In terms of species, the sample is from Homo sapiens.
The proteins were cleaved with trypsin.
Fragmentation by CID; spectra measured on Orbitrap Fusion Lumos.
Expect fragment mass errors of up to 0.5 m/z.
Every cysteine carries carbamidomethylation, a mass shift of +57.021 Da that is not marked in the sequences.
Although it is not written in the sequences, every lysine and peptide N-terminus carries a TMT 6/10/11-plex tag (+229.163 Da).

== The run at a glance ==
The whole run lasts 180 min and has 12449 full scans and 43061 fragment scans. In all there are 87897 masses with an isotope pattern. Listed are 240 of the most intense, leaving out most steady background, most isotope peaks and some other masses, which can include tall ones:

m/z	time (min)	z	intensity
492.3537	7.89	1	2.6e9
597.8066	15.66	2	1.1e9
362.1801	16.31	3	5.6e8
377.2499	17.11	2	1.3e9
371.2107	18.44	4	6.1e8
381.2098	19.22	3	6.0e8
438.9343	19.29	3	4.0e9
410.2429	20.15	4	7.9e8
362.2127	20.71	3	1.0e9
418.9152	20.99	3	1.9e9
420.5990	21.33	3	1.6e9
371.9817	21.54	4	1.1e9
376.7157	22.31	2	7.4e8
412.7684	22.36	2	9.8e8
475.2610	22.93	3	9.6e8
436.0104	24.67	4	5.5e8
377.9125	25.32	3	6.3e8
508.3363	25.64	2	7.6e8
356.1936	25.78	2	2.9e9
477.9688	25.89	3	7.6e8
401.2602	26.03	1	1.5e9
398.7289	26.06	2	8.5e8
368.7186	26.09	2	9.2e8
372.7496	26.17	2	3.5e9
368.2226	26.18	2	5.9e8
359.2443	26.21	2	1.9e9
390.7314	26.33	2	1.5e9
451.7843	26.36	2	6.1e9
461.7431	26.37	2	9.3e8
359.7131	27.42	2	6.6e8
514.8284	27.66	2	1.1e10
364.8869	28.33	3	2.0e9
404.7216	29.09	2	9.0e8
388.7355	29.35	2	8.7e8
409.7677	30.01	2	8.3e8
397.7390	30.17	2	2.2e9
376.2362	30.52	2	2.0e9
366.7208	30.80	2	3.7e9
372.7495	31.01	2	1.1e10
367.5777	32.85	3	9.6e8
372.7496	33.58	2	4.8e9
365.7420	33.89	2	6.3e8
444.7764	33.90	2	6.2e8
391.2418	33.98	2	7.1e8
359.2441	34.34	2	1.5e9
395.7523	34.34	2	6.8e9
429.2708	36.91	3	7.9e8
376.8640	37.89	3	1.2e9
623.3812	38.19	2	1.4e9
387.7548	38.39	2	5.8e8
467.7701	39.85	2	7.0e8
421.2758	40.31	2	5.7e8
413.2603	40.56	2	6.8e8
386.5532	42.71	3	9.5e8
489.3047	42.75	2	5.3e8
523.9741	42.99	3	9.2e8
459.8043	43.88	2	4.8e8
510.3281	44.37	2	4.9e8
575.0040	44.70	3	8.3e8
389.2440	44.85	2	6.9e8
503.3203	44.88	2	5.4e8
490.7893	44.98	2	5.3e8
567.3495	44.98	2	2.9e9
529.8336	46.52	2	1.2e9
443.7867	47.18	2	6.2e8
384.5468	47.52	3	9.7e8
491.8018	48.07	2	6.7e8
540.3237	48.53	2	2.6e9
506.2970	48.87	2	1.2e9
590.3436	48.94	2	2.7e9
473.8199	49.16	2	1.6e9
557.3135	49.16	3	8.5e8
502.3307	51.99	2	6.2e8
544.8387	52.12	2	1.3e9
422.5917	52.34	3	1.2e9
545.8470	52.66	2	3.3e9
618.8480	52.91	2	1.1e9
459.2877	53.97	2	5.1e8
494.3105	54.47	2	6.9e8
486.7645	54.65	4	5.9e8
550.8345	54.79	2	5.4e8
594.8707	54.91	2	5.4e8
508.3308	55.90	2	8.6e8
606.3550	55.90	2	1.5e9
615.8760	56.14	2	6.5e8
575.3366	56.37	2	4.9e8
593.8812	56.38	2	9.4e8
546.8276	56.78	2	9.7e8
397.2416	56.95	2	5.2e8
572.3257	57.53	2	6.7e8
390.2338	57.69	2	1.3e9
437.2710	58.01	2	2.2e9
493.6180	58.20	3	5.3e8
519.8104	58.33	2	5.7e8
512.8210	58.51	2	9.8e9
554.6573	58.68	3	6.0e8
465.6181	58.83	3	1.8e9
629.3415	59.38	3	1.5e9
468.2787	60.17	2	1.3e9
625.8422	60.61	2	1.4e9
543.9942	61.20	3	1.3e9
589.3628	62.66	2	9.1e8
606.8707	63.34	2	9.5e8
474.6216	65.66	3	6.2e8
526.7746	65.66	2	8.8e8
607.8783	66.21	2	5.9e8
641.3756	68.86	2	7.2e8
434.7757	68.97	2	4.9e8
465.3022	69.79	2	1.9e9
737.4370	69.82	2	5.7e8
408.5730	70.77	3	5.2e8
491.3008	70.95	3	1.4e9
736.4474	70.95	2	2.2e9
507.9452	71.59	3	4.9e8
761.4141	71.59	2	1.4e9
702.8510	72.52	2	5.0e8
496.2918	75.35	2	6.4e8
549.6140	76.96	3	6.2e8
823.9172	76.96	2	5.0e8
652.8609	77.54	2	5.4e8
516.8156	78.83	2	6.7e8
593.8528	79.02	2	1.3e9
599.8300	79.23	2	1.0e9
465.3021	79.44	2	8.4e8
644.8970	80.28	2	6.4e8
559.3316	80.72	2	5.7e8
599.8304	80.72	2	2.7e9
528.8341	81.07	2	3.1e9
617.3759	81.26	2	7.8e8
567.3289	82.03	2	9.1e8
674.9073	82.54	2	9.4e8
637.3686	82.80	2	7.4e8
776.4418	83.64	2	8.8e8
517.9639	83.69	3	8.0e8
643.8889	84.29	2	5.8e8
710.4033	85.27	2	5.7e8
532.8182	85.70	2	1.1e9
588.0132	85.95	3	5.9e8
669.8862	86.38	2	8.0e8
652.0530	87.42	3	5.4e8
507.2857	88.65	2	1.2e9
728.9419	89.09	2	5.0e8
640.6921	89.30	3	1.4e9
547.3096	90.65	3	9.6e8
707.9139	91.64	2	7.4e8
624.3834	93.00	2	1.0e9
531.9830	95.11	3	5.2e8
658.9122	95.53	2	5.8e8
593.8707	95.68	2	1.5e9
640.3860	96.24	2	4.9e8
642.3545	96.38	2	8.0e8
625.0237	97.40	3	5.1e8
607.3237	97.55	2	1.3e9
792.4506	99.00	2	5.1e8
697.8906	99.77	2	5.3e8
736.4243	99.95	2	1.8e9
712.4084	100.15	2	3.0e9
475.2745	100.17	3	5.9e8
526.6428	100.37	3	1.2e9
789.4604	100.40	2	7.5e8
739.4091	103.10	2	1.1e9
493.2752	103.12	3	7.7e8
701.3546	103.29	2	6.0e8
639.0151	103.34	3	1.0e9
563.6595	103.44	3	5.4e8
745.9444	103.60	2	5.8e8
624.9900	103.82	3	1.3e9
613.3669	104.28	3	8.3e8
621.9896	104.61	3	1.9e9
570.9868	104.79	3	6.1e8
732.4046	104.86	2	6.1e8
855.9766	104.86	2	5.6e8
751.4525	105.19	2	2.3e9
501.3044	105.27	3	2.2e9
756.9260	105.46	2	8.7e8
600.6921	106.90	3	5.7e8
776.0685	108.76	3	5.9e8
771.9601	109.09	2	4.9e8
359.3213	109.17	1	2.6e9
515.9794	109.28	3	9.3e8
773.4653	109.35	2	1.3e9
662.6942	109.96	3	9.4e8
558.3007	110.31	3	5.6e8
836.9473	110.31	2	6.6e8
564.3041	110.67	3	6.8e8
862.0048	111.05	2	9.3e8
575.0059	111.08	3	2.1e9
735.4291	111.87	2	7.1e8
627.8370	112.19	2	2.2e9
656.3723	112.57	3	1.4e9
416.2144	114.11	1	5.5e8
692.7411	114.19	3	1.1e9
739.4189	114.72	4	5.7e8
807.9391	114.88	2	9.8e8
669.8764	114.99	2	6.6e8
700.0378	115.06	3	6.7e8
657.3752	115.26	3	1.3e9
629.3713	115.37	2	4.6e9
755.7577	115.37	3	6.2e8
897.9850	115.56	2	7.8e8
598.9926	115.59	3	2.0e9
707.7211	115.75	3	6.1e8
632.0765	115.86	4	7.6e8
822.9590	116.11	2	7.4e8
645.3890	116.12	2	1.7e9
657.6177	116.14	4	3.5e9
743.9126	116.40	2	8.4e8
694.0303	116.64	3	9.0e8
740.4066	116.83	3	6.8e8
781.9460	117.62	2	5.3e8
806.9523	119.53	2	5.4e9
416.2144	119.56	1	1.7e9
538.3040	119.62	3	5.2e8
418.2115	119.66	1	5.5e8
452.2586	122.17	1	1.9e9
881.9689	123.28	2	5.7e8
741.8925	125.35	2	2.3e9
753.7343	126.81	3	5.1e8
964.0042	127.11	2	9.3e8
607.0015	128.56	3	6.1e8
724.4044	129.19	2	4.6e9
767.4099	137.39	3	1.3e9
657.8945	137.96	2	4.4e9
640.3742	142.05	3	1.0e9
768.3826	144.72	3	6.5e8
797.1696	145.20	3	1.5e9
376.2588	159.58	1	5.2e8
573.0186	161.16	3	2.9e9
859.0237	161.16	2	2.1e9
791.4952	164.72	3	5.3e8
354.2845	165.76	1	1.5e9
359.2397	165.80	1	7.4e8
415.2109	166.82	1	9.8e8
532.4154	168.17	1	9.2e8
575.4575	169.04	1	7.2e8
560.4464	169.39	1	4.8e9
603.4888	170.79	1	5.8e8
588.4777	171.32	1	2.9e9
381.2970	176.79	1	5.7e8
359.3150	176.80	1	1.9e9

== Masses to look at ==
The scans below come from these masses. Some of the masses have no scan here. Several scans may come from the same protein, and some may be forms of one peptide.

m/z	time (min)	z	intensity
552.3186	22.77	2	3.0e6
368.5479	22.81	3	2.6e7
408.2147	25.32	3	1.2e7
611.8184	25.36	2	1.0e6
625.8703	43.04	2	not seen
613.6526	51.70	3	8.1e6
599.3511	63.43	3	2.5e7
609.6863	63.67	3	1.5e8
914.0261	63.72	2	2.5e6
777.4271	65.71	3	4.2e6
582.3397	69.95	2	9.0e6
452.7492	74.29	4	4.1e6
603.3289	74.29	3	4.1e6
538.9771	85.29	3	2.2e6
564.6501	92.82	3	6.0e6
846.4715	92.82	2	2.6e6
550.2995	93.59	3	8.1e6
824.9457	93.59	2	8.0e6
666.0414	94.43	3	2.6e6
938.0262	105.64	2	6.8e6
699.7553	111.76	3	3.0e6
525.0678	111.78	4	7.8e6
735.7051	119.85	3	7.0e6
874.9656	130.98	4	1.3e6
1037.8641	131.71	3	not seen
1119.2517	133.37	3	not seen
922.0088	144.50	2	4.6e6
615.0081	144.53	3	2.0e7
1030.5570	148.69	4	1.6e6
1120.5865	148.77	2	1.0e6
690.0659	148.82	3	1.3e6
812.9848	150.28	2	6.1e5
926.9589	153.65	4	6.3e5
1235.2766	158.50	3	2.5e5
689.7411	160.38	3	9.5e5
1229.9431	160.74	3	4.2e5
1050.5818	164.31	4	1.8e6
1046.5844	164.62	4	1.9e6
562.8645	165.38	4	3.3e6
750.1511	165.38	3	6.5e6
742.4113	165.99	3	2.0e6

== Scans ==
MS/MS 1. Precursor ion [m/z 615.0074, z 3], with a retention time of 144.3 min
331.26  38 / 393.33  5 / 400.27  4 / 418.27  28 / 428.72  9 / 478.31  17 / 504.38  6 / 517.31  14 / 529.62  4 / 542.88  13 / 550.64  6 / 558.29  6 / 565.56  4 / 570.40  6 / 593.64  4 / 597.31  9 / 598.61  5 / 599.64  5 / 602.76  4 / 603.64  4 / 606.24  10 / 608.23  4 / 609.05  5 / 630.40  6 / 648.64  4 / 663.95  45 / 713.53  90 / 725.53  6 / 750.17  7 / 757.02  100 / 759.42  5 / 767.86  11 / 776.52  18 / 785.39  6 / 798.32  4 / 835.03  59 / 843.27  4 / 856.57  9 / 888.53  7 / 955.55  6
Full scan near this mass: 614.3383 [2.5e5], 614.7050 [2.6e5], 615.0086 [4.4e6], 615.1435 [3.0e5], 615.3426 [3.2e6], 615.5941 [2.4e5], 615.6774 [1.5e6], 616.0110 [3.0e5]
Top candidate: VGGEAAAAVEELVSGVR
Confidence: confident
From: CDKN2AIP N-terminal-like protein (CDKN2AIPNL, Q96HQ2)
Assignments:
331.26  y3
400.27  y4-H2O
418.27  y4
428.72  b8++
478.31  b9++
517.31  y5
542.88  b10++
565.56  y11++
630.40  y6
663.95  b12++
713.53  b13++
757.02  b14++
759.42  y7
776.52  b15-H2O++
835.03  b16++
856.57  b8
888.53  y8
955.55  b9

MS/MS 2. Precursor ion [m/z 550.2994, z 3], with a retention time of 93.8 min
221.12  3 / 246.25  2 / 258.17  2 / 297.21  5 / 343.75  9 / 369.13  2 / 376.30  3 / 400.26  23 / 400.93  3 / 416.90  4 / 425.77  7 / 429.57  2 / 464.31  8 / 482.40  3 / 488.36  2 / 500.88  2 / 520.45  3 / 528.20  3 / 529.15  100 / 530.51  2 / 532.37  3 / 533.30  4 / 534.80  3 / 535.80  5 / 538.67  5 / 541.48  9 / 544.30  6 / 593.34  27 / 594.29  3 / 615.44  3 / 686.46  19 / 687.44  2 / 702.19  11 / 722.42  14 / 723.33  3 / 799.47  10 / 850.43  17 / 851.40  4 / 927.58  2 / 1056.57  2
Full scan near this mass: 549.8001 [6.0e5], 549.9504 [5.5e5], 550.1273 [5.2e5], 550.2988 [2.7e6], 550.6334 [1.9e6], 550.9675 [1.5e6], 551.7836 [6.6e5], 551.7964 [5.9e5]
Top candidate: LASNALQEPSSFR
Confidence: confident
From: 3'-5' RNA helicase YTHDC2 (YTHDC2, Q9H6S0)
Assignments:
297.21  y5++
343.75  b5++
400.26  b6++
425.77  y7++
464.31  b7++
482.40  y8++
529.15  b8++
593.34  y5
594.29  y5 13C
615.44  b4
686.46  b5
687.44  b5 13C
722.42  y6
723.33  y6 13C
799.47  b6
850.43  y7
851.40  y7 13C
927.58  b7
1056.57  b8

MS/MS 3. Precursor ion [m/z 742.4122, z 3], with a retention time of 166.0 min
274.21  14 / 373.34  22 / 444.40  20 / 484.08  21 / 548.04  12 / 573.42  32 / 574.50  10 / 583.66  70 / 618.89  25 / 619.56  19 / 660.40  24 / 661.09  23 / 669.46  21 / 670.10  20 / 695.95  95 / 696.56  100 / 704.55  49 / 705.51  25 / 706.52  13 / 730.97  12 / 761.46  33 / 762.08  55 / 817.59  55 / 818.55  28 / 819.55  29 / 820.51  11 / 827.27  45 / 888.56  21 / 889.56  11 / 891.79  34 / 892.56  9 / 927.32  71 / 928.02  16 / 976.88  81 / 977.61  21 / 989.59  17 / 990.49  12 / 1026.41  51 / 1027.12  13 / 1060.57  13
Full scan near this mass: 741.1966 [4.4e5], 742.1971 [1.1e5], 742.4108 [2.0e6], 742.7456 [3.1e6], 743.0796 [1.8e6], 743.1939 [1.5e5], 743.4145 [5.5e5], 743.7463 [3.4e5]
Top candidate: VDYVLFQAATAIMEAVVR
Confidence: confident
From: Exportin-4 (XPO4, Q9C0E2)
Assignments:
274.21  y2
373.34  y3
444.40  y4
484.08  b6++
548.04  b7++
573.42  y5
574.50  y5 13C
618.89  b9++
660.40  b10-H2O++
669.46  b10++
695.95  b11-H2O++
761.46  b12++
817.59  y7
818.55  y7 13C
819.55  b5
820.51  b5 13C
827.27  b13++
888.56  y8
889.56  y8 13C
891.79  y16++ or b14++
927.32  b15++
976.88  b16++
989.59  y9
990.49  y9 13C
1026.41  b17++
1060.57  y10

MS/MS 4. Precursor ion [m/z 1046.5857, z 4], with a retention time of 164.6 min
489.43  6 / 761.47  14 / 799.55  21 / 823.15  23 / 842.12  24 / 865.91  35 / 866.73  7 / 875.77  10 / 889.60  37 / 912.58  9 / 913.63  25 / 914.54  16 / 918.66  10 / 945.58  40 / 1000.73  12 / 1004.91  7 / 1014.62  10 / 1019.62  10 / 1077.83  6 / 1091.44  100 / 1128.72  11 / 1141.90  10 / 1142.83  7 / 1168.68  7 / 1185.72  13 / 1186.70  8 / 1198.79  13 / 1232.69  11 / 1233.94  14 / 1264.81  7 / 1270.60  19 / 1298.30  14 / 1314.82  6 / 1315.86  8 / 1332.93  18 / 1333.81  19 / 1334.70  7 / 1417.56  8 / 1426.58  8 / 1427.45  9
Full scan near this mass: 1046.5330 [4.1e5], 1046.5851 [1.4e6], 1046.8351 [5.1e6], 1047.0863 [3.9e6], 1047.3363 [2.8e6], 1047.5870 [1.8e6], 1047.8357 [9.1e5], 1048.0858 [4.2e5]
Top candidate: GDNPNKPMNPLITGVFGAIAGAASVFGNTPLDVIK
Confidence: fairly confident
From: Tricarboxylate transport protein, mitochondrial (SLC25A1, P53007)
Assignments:
489.43  y2
799.55  y5-NH3
875.77  b12++
913.63  y6
914.54  y6 13C
945.58  b14-H2O++
1014.62  y7
1077.83  b16++
1128.72  y8
1141.90  b18++
1168.68  y9-NH3
1185.72  y9
1186.70  y9 13C
1233.94  b20++
1314.82  y10-H2O
1315.86  y10-NH3
1332.93  y10
1426.58  b25++
1427.45  y27-H2O++

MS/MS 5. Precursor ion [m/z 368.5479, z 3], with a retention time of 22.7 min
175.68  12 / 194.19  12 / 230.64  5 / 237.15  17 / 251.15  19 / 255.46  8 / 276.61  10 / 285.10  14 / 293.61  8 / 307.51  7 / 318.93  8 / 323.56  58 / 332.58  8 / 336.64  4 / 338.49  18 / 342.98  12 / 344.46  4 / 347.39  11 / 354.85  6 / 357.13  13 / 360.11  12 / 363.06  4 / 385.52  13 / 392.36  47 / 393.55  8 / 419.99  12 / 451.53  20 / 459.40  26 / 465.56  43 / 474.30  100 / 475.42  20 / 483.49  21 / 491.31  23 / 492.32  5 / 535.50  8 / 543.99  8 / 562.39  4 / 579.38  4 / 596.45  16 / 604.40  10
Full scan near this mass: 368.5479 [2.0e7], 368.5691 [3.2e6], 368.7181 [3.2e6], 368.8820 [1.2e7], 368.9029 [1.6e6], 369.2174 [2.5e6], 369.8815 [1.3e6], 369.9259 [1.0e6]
Top candidate: RNIVGCR
Confidence: confident
From: Spindlin-2A (SPIN2A, Q99865) (or a close relative)
Assignments:
307.51  b3++
357.13  b4++
360.11  y6++
385.52  b5++
392.36  y3
393.55  y3 13C
465.56  b6++
491.31  y4
492.32  y4 13C
596.45  b3-NH3
604.40  y5

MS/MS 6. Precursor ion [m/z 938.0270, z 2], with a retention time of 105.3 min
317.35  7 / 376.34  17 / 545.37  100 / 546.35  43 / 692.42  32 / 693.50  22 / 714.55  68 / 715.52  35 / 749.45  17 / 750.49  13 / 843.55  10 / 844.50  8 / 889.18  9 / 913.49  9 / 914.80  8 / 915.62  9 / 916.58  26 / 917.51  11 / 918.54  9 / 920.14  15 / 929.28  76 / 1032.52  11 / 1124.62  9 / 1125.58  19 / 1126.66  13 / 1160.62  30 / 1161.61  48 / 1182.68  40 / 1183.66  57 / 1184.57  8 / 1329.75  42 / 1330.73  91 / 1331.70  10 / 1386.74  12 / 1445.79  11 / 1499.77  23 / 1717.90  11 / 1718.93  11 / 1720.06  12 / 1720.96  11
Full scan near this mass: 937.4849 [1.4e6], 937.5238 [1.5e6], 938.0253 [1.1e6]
Top candidate: SLDFPQN(+0.98)EPQIK
Confidence: leaning
Alternatives: SLDFPQ(+0.98)NEPQIK [doubtful]; SLDFPQNEPQIK at M+1 [doubtful]
A deamidated peptide is hard to tell from a heavier isotope of the unmodified one.
From: Serum response factor-binding protein 1 (SRFBP1, Q8NEF9)
Assignments, assuming the first:
317.35  b1
376.34  y1
545.37  b3
546.35  b3 13C
692.42  b4
714.55  y4
715.52  y4 13C
843.55  y5
929.28  precursor-H2O++
1032.52  b7
1161.61  b8
1183.66  y8
1184.57  y8 13C
1330.73  y9
1331.70  y9 13C
1386.74  b10
1445.79  y10
1499.77  b11

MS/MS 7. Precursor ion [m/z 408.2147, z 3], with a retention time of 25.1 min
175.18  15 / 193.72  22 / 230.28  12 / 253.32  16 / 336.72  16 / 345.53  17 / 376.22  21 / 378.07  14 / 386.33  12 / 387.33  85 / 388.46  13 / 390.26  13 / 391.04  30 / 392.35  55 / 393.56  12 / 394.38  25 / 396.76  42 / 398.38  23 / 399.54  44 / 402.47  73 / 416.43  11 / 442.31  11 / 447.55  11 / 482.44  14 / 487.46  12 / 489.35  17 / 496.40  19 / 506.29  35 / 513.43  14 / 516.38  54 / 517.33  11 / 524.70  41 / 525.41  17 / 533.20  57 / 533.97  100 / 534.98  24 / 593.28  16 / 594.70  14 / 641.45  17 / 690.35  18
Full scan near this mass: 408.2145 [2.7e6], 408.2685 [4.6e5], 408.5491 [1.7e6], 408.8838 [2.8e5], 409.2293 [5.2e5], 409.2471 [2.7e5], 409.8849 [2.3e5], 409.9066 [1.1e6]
Top candidate: RFPSNCGR
Confidence: confident
From: Phosphorylase b kinase regulatory subunit beta (PHKB, Q93100)
Assignments:
175.18  y1
193.72  b1++
386.33  b1
392.35  y3
402.47  precursor-H2O+++
416.43  b5++
487.46  b6-H2O++
496.40  b6++
506.29  y4
524.70  b7++
593.28  y5
690.35  y6

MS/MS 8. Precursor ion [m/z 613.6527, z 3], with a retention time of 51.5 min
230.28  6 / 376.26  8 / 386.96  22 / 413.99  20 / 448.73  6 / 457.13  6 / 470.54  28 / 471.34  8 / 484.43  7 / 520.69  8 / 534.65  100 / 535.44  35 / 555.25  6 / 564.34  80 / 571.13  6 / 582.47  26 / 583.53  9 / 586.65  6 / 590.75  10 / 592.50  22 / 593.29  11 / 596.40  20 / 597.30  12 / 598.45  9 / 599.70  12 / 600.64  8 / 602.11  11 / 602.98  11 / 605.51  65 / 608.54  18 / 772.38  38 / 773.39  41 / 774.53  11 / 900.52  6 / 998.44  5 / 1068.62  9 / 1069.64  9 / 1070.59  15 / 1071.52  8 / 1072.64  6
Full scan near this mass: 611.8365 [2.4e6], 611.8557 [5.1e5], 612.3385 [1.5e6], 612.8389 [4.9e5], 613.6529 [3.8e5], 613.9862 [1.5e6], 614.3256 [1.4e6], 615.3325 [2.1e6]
Top candidate: GHSPAFLQPQNGNSR
Confidence: fairly confident
From: Cell surface hyaluronidase CEMIP2 (CEMIP2, Q9UHN6)
Assignments:
376.26  y3
386.96  y7++
413.99  b6++
470.54  b7++
534.65  b8++
772.38  y7
900.52  y8

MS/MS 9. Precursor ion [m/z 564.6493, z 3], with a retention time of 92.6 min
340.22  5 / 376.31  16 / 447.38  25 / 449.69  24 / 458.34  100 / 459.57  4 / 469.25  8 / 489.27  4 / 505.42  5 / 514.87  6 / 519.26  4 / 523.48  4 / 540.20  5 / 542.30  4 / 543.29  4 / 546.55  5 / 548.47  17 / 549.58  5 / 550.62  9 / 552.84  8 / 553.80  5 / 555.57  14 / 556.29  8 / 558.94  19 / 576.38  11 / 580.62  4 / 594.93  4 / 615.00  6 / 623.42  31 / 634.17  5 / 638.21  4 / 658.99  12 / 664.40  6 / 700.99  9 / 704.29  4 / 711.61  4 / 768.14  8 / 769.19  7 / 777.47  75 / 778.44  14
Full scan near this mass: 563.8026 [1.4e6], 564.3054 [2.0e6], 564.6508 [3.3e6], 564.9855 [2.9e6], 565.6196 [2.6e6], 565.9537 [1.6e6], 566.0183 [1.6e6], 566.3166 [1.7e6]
Top candidate: TDFALPNQEAK
Confidence: confident
From: Volume-regulated anion channel subunit LRRC8D (LRRC8D, Q7L1W4)
Assignments:
376.31  y1
447.38  y2
458.34  y6++
514.87  y7++
550.62  y8++
576.38  y3
623.42  b9++
658.99  b10++
664.40  b4
777.47  b5
778.44  b5 13C

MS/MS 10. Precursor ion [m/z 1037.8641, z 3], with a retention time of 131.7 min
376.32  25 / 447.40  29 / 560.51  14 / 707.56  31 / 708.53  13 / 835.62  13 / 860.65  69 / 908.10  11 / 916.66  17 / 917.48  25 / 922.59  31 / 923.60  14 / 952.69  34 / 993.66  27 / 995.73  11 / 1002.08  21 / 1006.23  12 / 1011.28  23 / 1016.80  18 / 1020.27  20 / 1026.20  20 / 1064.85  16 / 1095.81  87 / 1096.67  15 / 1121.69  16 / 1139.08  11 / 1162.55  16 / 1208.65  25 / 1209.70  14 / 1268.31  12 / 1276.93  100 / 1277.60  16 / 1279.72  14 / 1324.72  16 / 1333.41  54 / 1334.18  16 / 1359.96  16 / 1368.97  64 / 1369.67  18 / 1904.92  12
Top candidate: DISEDQSSAEQTQALASQASQFLAK
Confidence: confident
From: Microtubule organization protein AKNA (AKNA, Q7Z591)
Assignments:
376.32  y1
447.40  y2
560.51  y3
707.56  y4
708.53  y4 13C
835.62  y5
860.65  b14++
908.10  b15-H2O++
917.48  b6
922.59  y6
923.60  y6 13C
952.69  b16++
993.66  y7
1002.08  y17-H2O++
1011.28  y17++
1095.81  b19++
1121.69  y8
1139.08  b20++
1162.55  b9
1208.65  y9
1209.70  y9 13C
1276.93  b22++
1279.72  y10
1333.41  b23++
1359.96  b24-H2O++
1368.97  b24++

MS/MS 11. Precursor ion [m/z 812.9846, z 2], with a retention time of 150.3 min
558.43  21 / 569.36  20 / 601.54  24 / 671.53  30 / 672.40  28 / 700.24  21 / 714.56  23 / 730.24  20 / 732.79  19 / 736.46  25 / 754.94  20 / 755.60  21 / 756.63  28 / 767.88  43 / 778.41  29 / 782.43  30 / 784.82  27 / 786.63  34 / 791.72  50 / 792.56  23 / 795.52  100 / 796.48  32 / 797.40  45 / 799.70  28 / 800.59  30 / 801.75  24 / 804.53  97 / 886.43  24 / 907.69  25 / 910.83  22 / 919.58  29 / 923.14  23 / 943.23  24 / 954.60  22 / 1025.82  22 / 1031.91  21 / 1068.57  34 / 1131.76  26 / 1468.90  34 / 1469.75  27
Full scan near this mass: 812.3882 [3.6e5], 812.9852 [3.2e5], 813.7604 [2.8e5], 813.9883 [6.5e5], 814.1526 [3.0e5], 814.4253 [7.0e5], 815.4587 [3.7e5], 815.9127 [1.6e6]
Top candidate: SQLLFALVFTTR
Confidence: tentative
Alternatives: SQILFALVFTTR [doubtful]
Leucine and isoleucine cannot be told apart here.
From: ER lumen protein-retaining receptor 2 (KDELR2, P33947) (or a close relative), if the peptide is right
Assignments, assuming the first:
558.43  b3
671.53  b4
736.46  y6
800.59  b5-H2O
954.60  y8

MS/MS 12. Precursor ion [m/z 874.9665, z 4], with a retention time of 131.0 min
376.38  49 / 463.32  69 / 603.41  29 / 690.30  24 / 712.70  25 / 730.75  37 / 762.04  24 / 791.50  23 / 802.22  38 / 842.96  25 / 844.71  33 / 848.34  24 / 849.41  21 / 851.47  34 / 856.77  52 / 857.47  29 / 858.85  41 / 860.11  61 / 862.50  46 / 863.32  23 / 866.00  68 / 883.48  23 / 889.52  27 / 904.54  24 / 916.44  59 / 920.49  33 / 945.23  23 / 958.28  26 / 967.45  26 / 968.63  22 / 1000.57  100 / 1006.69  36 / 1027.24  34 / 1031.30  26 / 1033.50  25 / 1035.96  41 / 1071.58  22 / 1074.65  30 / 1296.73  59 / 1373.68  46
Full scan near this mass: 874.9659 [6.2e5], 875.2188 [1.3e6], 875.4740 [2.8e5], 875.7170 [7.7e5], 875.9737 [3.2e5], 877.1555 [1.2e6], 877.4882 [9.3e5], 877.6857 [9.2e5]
Top candidate: SISVTSLSASDLDGGTGSELHHFPPTSPLK at M+1
Confidence: tentative
From: Centrosomal protein of 128 kDa (CEP128, Q6ZU80), if the peptide is right
Assignments:
376.38  y1
860.11  y13++
889.52  b17++ or a7
967.45  y16++

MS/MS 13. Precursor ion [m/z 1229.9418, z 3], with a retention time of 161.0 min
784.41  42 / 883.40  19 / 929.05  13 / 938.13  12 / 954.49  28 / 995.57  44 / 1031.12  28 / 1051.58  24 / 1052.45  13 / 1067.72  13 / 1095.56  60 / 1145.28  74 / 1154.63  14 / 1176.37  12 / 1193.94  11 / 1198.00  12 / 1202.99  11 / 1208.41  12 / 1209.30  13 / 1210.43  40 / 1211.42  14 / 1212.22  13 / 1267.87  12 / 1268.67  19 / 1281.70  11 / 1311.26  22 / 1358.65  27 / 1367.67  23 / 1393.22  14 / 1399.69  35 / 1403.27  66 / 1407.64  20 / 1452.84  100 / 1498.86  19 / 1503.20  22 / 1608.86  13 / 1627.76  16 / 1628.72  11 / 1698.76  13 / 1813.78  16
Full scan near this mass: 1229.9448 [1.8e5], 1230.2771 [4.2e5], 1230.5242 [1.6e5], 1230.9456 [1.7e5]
Top candidate: KMDLIDLEDETIDAEVMNSLAVTMDDFR
Confidence: fairly confident
From: Transitional endoplasmic reticulum ATPase (VCP, P55072)
Assignments:
784.41  y6
883.40  y7
938.13  b12++
954.49  y8
995.57  b13++
1031.12  b14++
1095.56  b15++
1145.28  b16++
1154.63  y10
1210.43  b17++
1267.87  b18++
1268.67  y11
1311.26  b19++
1367.67  b20++
1399.69  y12
1403.27  b21++
1452.84  b22++
1498.86  y13
1503.20  b23++
1627.76  y14
1628.72  y14 13C
1698.76  y15
1813.78  y16

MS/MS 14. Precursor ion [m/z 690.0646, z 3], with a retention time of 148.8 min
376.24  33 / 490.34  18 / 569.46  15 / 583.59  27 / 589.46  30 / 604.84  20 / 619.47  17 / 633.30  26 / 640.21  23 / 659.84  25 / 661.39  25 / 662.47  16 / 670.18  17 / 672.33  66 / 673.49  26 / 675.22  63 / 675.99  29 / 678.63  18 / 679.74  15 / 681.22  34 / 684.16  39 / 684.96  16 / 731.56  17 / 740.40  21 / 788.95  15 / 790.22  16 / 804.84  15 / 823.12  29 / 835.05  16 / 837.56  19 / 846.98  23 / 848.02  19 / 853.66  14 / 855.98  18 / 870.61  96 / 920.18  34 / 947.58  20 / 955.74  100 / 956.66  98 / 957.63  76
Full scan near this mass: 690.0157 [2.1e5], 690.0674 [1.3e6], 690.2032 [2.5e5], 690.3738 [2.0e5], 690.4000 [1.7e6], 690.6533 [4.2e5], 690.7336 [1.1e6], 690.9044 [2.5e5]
Top candidate: VACITEQVLTLVNK plus a sodium ion in place of a proton (+21.982 Da), site not determined
Confidence: tentative
From: Dolichyl-diphosphooligosaccharide--protein glycosyltransferase subunit 1 (RPN1, P04843), if the peptide is right
Assignments:
376.24  y1
490.34  y2
589.46  y3
633.30  b9++
675.22  b10-H2O++
731.56  b11-H2O++
740.40  b11++
790.22  b12++
835.05  y12++
846.98  b13++
870.61  y13++

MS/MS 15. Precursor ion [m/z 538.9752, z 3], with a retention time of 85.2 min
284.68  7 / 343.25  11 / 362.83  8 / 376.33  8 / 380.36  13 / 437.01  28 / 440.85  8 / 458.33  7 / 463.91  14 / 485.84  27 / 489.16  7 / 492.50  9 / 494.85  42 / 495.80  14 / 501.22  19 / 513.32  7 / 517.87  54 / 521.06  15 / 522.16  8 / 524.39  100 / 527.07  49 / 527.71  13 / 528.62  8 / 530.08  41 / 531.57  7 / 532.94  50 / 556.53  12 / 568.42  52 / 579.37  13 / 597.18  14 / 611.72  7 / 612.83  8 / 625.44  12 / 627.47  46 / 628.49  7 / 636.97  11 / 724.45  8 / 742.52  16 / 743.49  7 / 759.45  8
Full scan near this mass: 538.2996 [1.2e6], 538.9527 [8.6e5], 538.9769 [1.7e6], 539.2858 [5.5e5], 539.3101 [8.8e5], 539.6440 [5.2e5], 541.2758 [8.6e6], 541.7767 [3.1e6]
Top candidate: LPQPPEVGPQPAR
Confidence: fairly confident
From: RNA-binding protein 33 (RBM33, Q96EV2)
Assignments:
343.25  y3 or b1
362.83  y7++
524.39  y10++ or b8++
532.94  precursor-H2O+++
568.42  b3 or y5
579.37  y11-H2O++
625.44  y6
636.97  y12++ or b10++
724.45  y7

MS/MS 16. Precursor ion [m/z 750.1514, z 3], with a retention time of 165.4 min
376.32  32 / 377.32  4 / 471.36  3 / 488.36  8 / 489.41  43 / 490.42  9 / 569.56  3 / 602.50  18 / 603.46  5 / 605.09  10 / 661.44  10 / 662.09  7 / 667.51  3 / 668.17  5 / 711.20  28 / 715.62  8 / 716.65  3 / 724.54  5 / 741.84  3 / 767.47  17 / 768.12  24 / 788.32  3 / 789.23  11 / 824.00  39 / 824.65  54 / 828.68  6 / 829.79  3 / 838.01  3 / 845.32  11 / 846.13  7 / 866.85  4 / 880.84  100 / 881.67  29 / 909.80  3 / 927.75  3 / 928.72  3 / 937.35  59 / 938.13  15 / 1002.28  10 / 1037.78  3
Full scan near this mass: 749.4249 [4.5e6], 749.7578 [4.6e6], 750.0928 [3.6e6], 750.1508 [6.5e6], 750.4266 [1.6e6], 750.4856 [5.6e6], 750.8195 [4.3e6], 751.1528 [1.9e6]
Top candidate: LTGDLSHLAAIVILLLK
Confidence: confident
From: ER lumen protein-retaining receptor 2 (KDELR2, P33947)
Assignments:
376.32  y1
377.32  y1 13C
471.36  y2-H2O
489.41  y2
490.42  y2 13C
569.56  b9++
602.50  y3
603.46  y3 13C
605.09  b10++
661.44  b11++
711.20  b12++
715.62  y4
716.65  y4 13C
767.47  b13++
824.00  b14++
828.68  y5
829.79  y5 13C
880.84  b15++
909.80  y6-H2O
927.75  y6
937.35  b16++

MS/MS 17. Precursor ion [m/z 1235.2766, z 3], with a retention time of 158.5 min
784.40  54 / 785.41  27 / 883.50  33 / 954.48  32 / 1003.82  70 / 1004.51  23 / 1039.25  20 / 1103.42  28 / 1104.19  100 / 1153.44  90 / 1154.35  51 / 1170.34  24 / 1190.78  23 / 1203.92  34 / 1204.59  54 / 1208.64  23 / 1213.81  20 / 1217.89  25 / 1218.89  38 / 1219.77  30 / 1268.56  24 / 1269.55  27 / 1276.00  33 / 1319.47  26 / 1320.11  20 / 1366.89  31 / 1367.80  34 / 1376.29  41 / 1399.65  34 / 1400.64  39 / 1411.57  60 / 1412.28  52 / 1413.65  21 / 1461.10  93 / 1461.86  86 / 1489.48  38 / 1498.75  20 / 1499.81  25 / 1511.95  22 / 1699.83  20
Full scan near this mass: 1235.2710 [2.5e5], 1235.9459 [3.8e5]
Compared with scan 13, the neutral mass is about 16.00 Da heavier. Recurring here: scan 13's y6, y7, y8, y11, y12 and y13. Shifted by that mass, divided by the ion's charge: that scan's b13++ to 1003.82, b14++ to 1039.25, b15++ to 1103.42, b16++ to 1153.44, b17++ to 1218.89.
Top candidate: KM(+15.99)DLIDLEDETIDAEVMNSLAVTMDDFR
Confidence: fairly confident
From: Transitional endoplasmic reticulum ATPase (VCP, P55072)
Assignments:
784.40  y6
785.41  y6 13C
883.50  y7
954.48  y8
1003.82  b13++
1039.25  b14++
1103.42  b15++
1153.44  b16++
1190.78  b6
1218.89  b17++
1268.56  y11
1276.00  b18++
1319.47  b19++
1366.89  b20-H2O++
1399.65  y12
1411.57  b21++
1461.10  b22++
1498.75  y13

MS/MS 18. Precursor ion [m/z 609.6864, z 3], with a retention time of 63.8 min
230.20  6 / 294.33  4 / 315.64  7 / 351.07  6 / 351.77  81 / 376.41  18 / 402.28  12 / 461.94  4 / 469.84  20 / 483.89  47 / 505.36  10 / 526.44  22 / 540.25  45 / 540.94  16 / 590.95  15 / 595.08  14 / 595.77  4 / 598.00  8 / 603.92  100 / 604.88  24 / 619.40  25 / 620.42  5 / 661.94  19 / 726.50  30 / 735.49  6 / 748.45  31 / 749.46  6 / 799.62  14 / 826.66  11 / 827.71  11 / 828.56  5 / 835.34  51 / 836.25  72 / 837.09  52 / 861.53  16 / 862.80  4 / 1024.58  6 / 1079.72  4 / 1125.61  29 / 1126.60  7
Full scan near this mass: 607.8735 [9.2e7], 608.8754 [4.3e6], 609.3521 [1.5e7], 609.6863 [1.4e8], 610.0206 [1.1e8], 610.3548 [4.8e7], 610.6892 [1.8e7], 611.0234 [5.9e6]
Top candidate: KDTYIENEK
Confidence: confident
From: Dolichyl-diphosphooligosaccharide--protein glycosyltransferase subunit 1 (RPN1, P04843)
Assignments:
294.33  b1++
351.77  b2++
376.41  y1
402.28  b3++
483.89  b4++
505.36  y2
540.25  b5++
603.92  precursor-H2O+++
619.40  y3
620.42  y3 13C
661.94  b7++
726.50  b8++
748.45  y4
749.46  y4 13C
861.53  y5
1024.58  y6
1079.72  b5
1125.61  y7
1126.60  y7 13C

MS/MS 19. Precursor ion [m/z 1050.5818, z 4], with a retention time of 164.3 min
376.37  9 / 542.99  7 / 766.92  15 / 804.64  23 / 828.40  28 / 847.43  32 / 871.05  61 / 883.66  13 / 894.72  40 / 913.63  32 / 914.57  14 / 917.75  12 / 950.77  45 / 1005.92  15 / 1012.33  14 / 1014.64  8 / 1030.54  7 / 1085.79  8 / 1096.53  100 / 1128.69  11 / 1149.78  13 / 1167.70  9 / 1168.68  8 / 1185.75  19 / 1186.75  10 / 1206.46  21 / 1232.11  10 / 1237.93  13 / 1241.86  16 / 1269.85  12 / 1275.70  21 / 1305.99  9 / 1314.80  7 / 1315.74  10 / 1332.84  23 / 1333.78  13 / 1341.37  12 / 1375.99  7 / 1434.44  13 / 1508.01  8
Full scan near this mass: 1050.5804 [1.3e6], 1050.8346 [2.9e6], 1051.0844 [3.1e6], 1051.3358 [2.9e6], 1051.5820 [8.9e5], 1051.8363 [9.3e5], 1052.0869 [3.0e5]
Relative to scan 4, this peptide measures about 15.98 Da heavier. Shared peaks include scan 4's y6, y7, y8, y9 and y10. Shifted by that mass, divided by the ion's charge: scan 4's b12++ to 883.66, b16++ to 1085.79, b18++ to 1149.78, b20++ to 1241.86, b25++ to 1434.44.
Top candidate: GDNPNKPM(+15.99)NPLITGVFGAIAGAASVFGNTPLDVIK
Confidence: fairly confident
From: Tricarboxylate transport protein, mitochondrial (SLC25A1, P53007)
Assignments:
376.37  y1
542.99  b6++
883.66  b12++
913.63  y6
914.57  y6 13C
1012.33  b15++
1014.64  y7
1085.79  b16++
1128.69  y8
1149.78  b18++
1185.75  y9
1186.75  y9 13C
1206.46  b19++
1241.86  b20++
1305.99  b22++
1314.80  y10-H2O
1315.74  y10-NH3
1332.84  y10
1333.78  y10 13C
1341.37  b23++
1375.99  b24-H2O++
1434.44  b25++
1508.01  b26++

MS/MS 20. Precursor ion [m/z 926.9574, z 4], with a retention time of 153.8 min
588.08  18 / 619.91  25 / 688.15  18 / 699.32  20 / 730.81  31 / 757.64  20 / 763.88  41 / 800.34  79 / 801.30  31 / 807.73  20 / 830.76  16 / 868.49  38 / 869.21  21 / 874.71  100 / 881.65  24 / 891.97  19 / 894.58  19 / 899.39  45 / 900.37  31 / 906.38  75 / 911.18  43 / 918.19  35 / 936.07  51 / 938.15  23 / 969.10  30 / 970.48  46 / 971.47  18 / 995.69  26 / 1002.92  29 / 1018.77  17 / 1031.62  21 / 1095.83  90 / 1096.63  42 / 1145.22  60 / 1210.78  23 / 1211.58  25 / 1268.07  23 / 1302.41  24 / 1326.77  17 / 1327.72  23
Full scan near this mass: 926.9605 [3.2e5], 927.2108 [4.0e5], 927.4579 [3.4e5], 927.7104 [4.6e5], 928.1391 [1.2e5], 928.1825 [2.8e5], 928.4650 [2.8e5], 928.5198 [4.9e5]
Top candidate: KMDLIDLEDETIDAEVMNSLAVTM(+15.99)DDFR at M+1
Confidence: fairly confident
From: Transitional endoplasmic reticulum ATPase (VCP, P55072)
Assignments:
588.08  b6++
699.32  y5
800.34  y6
801.30  y6 13C
881.65  b11++
899.39  y7
900.37  y7 13C
938.15  b12++
970.48  y8
971.47  y8 13C
995.69  b13++
1095.83  b15++
1145.22  b16++
1210.78  b17++
1268.07  b18++
1302.41  b19-H2O++

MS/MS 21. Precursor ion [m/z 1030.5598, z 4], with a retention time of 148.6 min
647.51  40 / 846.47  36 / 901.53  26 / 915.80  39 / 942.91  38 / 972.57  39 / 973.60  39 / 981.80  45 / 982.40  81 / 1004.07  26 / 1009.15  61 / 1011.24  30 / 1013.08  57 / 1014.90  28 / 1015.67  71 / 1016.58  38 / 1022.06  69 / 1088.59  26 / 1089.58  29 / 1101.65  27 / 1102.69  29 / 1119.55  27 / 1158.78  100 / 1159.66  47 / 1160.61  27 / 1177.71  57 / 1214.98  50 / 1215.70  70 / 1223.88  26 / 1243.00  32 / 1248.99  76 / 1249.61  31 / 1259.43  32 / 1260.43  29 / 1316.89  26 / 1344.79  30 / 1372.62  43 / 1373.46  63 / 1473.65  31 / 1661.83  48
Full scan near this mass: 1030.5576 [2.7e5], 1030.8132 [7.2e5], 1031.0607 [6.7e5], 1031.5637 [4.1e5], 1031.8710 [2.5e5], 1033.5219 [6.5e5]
Top candidate: DTILQTVDLVSQ(+0.98)ETGEKEANIQAVDSEVGLTK
Confidence: doubtful
Alternatives: DTILQTVDLVSQETGEKEAN(+0.98)IQAVDSEVGLTK [doubtful]; DTILQTVDLVSQETGEKEANIQAVDSEVGLTK at M+1 [doubtful]
From: STE20-like serine/threonine-protein kinase (SLK, Q9H2G2), if the peptide is right
Assignments, assuming the first:
647.51  y4
901.53  b6
1101.65  y27-H2O+++ or y27-NH3+++
1223.88  b18++
1259.43  b19++
1372.62  b21++

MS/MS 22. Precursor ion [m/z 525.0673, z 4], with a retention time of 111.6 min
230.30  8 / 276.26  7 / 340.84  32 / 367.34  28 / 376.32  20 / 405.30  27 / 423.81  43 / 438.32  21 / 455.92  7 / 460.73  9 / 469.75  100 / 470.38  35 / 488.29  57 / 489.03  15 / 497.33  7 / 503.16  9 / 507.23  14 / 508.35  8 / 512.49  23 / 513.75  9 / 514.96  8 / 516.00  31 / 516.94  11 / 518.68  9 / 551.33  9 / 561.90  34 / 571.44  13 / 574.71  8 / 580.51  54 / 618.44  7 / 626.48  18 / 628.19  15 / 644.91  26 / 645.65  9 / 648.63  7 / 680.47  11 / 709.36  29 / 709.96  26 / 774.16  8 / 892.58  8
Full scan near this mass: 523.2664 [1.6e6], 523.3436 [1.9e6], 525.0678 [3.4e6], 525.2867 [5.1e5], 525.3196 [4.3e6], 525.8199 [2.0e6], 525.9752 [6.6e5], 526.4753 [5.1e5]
Top candidate: AHLEEEIAELKK
Confidence: confident
From: Centrosomal protein of 128 kDa (CEP128, Q6ZU80)
Assignments:
276.26  b3++
340.84  b4++
367.34  y2++
376.32  y1
405.30  b5++
423.81  y3++
438.32  b2
460.73  b6-H2O++
469.75  b6++
488.29  y4++
551.33  b3
561.90  b8++
571.44  y6-H2O++
574.71  b11+++
580.51  y6++
626.48  b9++
644.91  y7++
680.47  b4
709.36  y8++
774.16  y9++

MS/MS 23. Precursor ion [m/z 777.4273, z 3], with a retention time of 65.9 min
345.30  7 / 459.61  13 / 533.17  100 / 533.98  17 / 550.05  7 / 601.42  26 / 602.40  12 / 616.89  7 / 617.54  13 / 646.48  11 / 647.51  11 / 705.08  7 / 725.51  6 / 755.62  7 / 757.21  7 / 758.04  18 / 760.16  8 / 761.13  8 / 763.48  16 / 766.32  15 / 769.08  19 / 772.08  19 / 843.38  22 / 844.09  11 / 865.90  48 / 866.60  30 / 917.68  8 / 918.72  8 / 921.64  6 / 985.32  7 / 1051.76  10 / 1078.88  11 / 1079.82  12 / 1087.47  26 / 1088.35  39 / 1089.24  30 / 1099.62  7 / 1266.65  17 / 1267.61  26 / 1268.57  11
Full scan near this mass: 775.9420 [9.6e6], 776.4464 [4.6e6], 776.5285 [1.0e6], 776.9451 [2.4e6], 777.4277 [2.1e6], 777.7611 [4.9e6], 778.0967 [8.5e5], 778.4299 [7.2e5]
Top candidate: DQQPGPAGGGGDFPSKK
Confidence: fairly confident
From: Isoform 5 of Splicing factor 1 (SF1, Q15637-5)
Assignments:
345.30  b1
459.61  y4++
533.17  y5++
601.42  b3
602.40  b3 13C
865.90  y14++
917.68  y4
1266.65  b12

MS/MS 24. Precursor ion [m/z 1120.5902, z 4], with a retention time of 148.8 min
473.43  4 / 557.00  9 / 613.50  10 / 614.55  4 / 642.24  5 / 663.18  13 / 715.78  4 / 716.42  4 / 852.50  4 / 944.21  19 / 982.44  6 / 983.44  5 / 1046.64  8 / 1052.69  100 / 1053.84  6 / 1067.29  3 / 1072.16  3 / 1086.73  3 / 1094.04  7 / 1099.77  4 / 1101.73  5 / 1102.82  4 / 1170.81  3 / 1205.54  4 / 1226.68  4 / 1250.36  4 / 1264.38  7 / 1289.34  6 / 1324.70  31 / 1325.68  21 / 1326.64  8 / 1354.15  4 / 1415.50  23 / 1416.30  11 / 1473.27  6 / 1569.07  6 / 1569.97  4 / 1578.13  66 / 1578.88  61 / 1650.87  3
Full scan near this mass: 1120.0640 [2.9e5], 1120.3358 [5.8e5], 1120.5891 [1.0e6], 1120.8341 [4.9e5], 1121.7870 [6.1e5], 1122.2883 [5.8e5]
Top candidate: EPWPLMELVPLDPEN(+0.98)GQTSGEEAGLQPSKDEGVLK at M+1
Confidence: tentative
Alternatives: EPWPLMELVPLDPENGQTSGEEAGLQPSKDEGVLK at M+2 [doubtful]
A deamidated peptide is hard to tell from a heavier isotope of the unmodified one.
From: Ribosomal protein S6 kinase alpha-1 (RPS6KA1, Q15418), if the peptide is right
Assignments, assuming the first:
557.00  b7++
613.50  b8++
642.24  b3
663.18  b9++
715.78  y9++
852.50  b5
944.21  y23+++
982.44  y24+++
1052.69  y26+++
1101.73  y17++
1324.70  b9
1325.68  b9 13C
1415.50  y23++
1578.13  y26++

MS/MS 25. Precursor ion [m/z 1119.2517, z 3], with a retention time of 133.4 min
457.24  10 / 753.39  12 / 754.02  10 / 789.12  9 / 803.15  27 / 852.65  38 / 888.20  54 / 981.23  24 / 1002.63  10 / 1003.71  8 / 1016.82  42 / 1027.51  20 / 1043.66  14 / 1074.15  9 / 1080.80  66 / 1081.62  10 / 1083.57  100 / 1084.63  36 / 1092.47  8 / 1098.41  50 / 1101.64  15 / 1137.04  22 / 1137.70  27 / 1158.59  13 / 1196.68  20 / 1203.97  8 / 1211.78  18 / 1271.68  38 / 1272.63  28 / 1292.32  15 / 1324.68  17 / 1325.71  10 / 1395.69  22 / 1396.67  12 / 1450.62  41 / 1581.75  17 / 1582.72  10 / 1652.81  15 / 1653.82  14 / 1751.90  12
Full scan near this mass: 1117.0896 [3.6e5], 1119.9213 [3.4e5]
Top candidate: TTPEGSELNIPHVVAWAQIPEETGLPQGR
Confidence: fairly confident
From: Calmodulin-regulated spectrin-associated protein 2 (CAMSAP2, Q08AD1)
Assignments:
457.24  y4
753.39  b12++
803.15  b13++
852.65  b14++
888.20  b15++
981.23  b16++
1016.82  b17++
1027.51  b8-NH3
1080.80  b18++
1083.57  y10
1084.63  y10 13C
1137.04  b19++
1158.59  b9
1196.68  y11
1271.68  b10
1272.63  b10 13C
1324.68  y12
1325.71  y12 13C
1395.69  y13
1396.67  y13 13C
1450.62  b25++
1581.75  y14
1582.72  y14 13C
1652.81  y15
1653.82  y15 13C
1751.90  y16

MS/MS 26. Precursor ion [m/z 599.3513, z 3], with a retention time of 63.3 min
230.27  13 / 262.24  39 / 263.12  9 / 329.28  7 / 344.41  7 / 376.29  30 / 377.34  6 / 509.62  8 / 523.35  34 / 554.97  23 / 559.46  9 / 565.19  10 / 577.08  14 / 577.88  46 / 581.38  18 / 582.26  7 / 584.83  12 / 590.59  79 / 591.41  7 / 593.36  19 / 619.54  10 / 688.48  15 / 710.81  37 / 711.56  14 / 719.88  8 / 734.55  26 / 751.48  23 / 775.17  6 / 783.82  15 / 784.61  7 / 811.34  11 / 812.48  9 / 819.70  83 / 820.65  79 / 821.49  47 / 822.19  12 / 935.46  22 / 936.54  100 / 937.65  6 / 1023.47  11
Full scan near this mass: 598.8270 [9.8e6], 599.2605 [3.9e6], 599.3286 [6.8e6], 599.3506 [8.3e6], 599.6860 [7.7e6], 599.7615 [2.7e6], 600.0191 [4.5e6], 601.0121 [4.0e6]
Top candidate: VTEEKPYDK
Confidence: confident
From: Pseudouridylate synthase TRUB1 (TRUB1, Q8WWH5)
Assignments:
329.28  b1
376.29  y1
377.34  y1 13C
523.35  b5++
554.97  y5++
559.46  b3
593.36  precursor-H2O+++
619.54  y6++
688.48  b4
710.81  b8++
734.55  y8++
751.48  y4

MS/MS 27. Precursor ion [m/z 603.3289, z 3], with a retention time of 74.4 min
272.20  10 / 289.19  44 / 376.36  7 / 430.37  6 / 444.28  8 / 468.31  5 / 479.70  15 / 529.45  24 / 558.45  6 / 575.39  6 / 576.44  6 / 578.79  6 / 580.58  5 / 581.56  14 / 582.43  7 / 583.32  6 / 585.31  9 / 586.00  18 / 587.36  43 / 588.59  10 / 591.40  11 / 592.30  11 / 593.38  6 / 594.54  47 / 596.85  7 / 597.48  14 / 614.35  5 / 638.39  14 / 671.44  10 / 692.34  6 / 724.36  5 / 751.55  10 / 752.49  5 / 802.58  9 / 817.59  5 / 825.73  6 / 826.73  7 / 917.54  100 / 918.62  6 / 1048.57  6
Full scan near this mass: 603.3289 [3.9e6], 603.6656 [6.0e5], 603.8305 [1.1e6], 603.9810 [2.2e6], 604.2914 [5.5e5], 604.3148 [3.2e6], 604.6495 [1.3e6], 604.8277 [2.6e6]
Top candidate: NQDHYAVLGLGHVR
Confidence: confident
From: DnaJ homolog subfamily C member 2 (DNAJC2, Q99543)
Assignments:
376.36  y7++
468.31  y4
479.70  b6++
529.45  b7++
581.56  y5
582.43  y5 13C
586.00  b8++
587.36  b3
597.48  precursor-H2O+++
614.35  b9++
638.39  y6
724.36  b4
751.55  y7
752.49  y7 13C
817.59  b13++

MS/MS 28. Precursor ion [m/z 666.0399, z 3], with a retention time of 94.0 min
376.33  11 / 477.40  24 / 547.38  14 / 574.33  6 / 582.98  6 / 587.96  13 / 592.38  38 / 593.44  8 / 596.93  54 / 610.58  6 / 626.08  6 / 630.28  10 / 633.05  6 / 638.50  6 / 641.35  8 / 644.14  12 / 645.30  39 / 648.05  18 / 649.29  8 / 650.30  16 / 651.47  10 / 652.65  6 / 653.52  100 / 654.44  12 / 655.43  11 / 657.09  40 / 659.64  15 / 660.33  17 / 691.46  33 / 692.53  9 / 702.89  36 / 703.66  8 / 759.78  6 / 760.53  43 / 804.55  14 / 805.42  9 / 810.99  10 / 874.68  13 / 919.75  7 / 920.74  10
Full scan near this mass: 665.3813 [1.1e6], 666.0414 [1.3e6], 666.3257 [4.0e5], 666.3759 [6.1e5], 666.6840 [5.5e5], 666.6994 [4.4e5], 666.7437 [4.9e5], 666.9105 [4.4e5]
Top candidate: RESGSPYSVLVDTK
Confidence: confident
From: Zinc finger protein 652 (ZNF652, Q9Y2D9)
Assignments:
376.33  y1
477.40  y2
547.38  b8++
587.96  b9-H2O++
592.38  y3
593.44  y3 13C
596.93  b9++
626.08  y9++
641.35  b4-H2O
653.52  b10++
691.46  y4
692.53  y4 13C
702.89  b11++
760.53  b12++
804.55  y5
805.42  y5 13C
810.99  b13++

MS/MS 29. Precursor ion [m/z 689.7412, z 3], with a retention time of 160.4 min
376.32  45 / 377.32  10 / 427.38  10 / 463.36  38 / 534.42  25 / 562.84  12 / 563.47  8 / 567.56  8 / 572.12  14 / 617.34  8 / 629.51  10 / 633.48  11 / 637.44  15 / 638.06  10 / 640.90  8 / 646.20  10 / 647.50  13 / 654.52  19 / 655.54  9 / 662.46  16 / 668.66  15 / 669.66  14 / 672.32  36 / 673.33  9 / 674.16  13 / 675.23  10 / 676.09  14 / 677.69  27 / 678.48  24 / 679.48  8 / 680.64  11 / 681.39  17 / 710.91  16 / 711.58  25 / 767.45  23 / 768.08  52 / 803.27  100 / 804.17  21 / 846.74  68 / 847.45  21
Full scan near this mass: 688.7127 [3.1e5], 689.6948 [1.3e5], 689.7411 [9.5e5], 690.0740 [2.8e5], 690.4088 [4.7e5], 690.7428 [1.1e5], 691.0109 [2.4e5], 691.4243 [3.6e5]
Top candidate: MLQLVGVTAMFIASK
Confidence: fairly confident
From: G2/mitotic-specific cyclin-B1 (CCNB1, P14635)
Assignments:
376.32  y1
377.32  y1 13C
463.36  y2
534.42  y3
572.12  b9++
629.51  y4-H2O
637.44  b10++
647.50  y4
710.91  b11++
767.45  b12++
803.27  b13++
846.74  b14++

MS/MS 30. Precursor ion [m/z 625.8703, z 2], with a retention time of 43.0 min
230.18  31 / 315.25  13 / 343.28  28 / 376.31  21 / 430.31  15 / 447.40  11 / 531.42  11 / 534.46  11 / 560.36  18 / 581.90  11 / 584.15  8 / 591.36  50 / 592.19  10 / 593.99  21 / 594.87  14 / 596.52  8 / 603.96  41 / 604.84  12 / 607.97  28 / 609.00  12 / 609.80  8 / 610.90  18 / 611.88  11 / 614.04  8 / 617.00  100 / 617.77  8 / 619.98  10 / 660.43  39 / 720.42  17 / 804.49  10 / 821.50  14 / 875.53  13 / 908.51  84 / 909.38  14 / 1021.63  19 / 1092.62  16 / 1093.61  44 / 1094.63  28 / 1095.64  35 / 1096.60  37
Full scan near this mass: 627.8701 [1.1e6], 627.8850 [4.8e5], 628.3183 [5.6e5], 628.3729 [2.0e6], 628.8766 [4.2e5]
Top candidate: ISTEGSAK
Confidence: confident
From: Transmembrane protein 131-like (TMEM131L, A2VDJ0)
Assignments:
315.25  a1
343.28  b1
376.31  y1
430.31  b2
447.40  y2
531.42  b3
534.46  y3
591.36  y4
592.19  y4 13C
617.00  precursor-H2O++
660.43  b4
720.42  y5
804.49  b6
821.50  y6
875.53  b7
908.51  y7
909.38  y7 13C

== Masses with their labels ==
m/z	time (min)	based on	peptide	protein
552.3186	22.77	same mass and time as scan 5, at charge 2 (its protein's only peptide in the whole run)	RNIVGCR	SPIN2A (or a close relative) (rests on one peptide)
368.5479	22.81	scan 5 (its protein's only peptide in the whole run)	RNIVGCR	SPIN2A (or a close relative) (rests on one peptide)
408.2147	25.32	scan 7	RFPSNCGR	PHKB
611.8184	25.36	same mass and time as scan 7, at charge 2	RFPSNCGR	PHKB
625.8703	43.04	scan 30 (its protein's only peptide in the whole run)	ISTEGSAK	TMEM131L (rests on one peptide)
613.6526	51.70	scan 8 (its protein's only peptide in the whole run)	GHSPAFLQPQNGNSR	CEMIP2 (rests on one peptide)
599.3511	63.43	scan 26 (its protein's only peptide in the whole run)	VTEEKPYDK	TRUB1 (rests on one peptide)
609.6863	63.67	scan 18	KDTYIENEK	RPN1
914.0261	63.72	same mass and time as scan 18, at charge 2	KDTYIENEK	RPN1
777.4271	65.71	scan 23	DQQPGPAGGGGDFPSKK	SF1
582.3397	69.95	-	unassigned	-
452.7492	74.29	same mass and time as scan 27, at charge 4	NQDHYAVLGLGHVR	DNAJC2
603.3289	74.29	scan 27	NQDHYAVLGLGHVR	DNAJC2
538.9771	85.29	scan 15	LPQPPEVGPQPAR	RBM33
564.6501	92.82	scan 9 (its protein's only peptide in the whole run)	TDFALPNQEAK	LRRC8D (rests on one peptide)
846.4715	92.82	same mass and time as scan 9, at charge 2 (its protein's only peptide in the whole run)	TDFALPNQEAK	LRRC8D (rests on one peptide)
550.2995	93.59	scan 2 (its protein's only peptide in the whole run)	LASNALQEPSSFR	YTHDC2 (rests on one peptide)
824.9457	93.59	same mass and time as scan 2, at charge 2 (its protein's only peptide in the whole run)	LASNALQEPSSFR	YTHDC2 (rests on one peptide)
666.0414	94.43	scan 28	RESGSPYSVLVDTK	ZNF652
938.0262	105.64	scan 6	SLDFPQN(+0.98)EPQIK (uncertain)	SRFBP1
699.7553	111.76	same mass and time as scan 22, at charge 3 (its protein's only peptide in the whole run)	AHLEEEIAELKK	CEP128 (rests on one peptide)
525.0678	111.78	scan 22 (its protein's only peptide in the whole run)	AHLEEEIAELKK	CEP128 (rests on one peptide)
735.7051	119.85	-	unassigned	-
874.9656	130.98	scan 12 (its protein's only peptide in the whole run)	SISVTSLSASDLDGGTGSELHHFPPTSPLK at M+1 (uncertain)	CEP128, if the peptide is right (rests on one peptide)
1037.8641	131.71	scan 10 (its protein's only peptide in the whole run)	DISEDQSSAEQTQALASQASQFLAK	AKNA (rests on one peptide)
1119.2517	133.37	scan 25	TTPEGSELNIPHVVAWAQIPEETGLPQGR	CAMSAP2
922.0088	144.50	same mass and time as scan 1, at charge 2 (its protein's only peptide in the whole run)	VGGEAAAAVEELVSGVR	CDKN2AIPNL (rests on one peptide)
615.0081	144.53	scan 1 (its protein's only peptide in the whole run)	VGGEAAAAVEELVSGVR	CDKN2AIPNL (rests on one peptide)
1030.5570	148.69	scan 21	DTILQTVDLVSQ(+0.98)ETGEKEANIQAVDSEVGLTK (only a guess)	SLK, if the peptide is right
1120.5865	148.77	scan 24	EPWPLMELVPLDPEN(+0.98)GQTSGEEAGLQPSKDEGVLK at M+1 (only a guess)	RPS6KA1, if the peptide is right
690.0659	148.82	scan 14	VACITEQVLTLVNK, carrying a sodium ion in place of a proton (+21.982 Da) at an undetermined site (only a guess)	RPN1, if the peptide is right
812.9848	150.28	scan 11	SQLLFALVFTTR (only a guess)	KDELR2 (or a close relative), if the peptide is right
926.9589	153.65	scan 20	KMDLIDLEDETIDAEVMNSLAVTM(+15.99)DDFR at M+1	VCP
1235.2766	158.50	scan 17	KM(+15.99)DLIDLEDETIDAEVMNSLAVTMDDFR	VCP
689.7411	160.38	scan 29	MLQLVGVTAMFIASK	CCNB1
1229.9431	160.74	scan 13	KMDLIDLEDETIDAEVMNSLAVTMDDFR	VCP
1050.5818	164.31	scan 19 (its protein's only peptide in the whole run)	GDNPNKPM(+15.99)NPLITGVFGAIAGAASVFGNTPLDVIK	SLC25A1 (rests on one peptide)
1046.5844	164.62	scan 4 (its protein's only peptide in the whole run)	GDNPNKPMNPLITGVFGAIAGAASVFGNTPLDVIK	SLC25A1 (rests on one peptide)
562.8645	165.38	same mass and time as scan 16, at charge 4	LTGDLSHLAAIVILLLK	KDELR2
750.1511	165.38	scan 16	LTGDLSHLAAIVILLLK	KDELR2
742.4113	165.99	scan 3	VDYVLFQAATAIMEAVVR	XPO4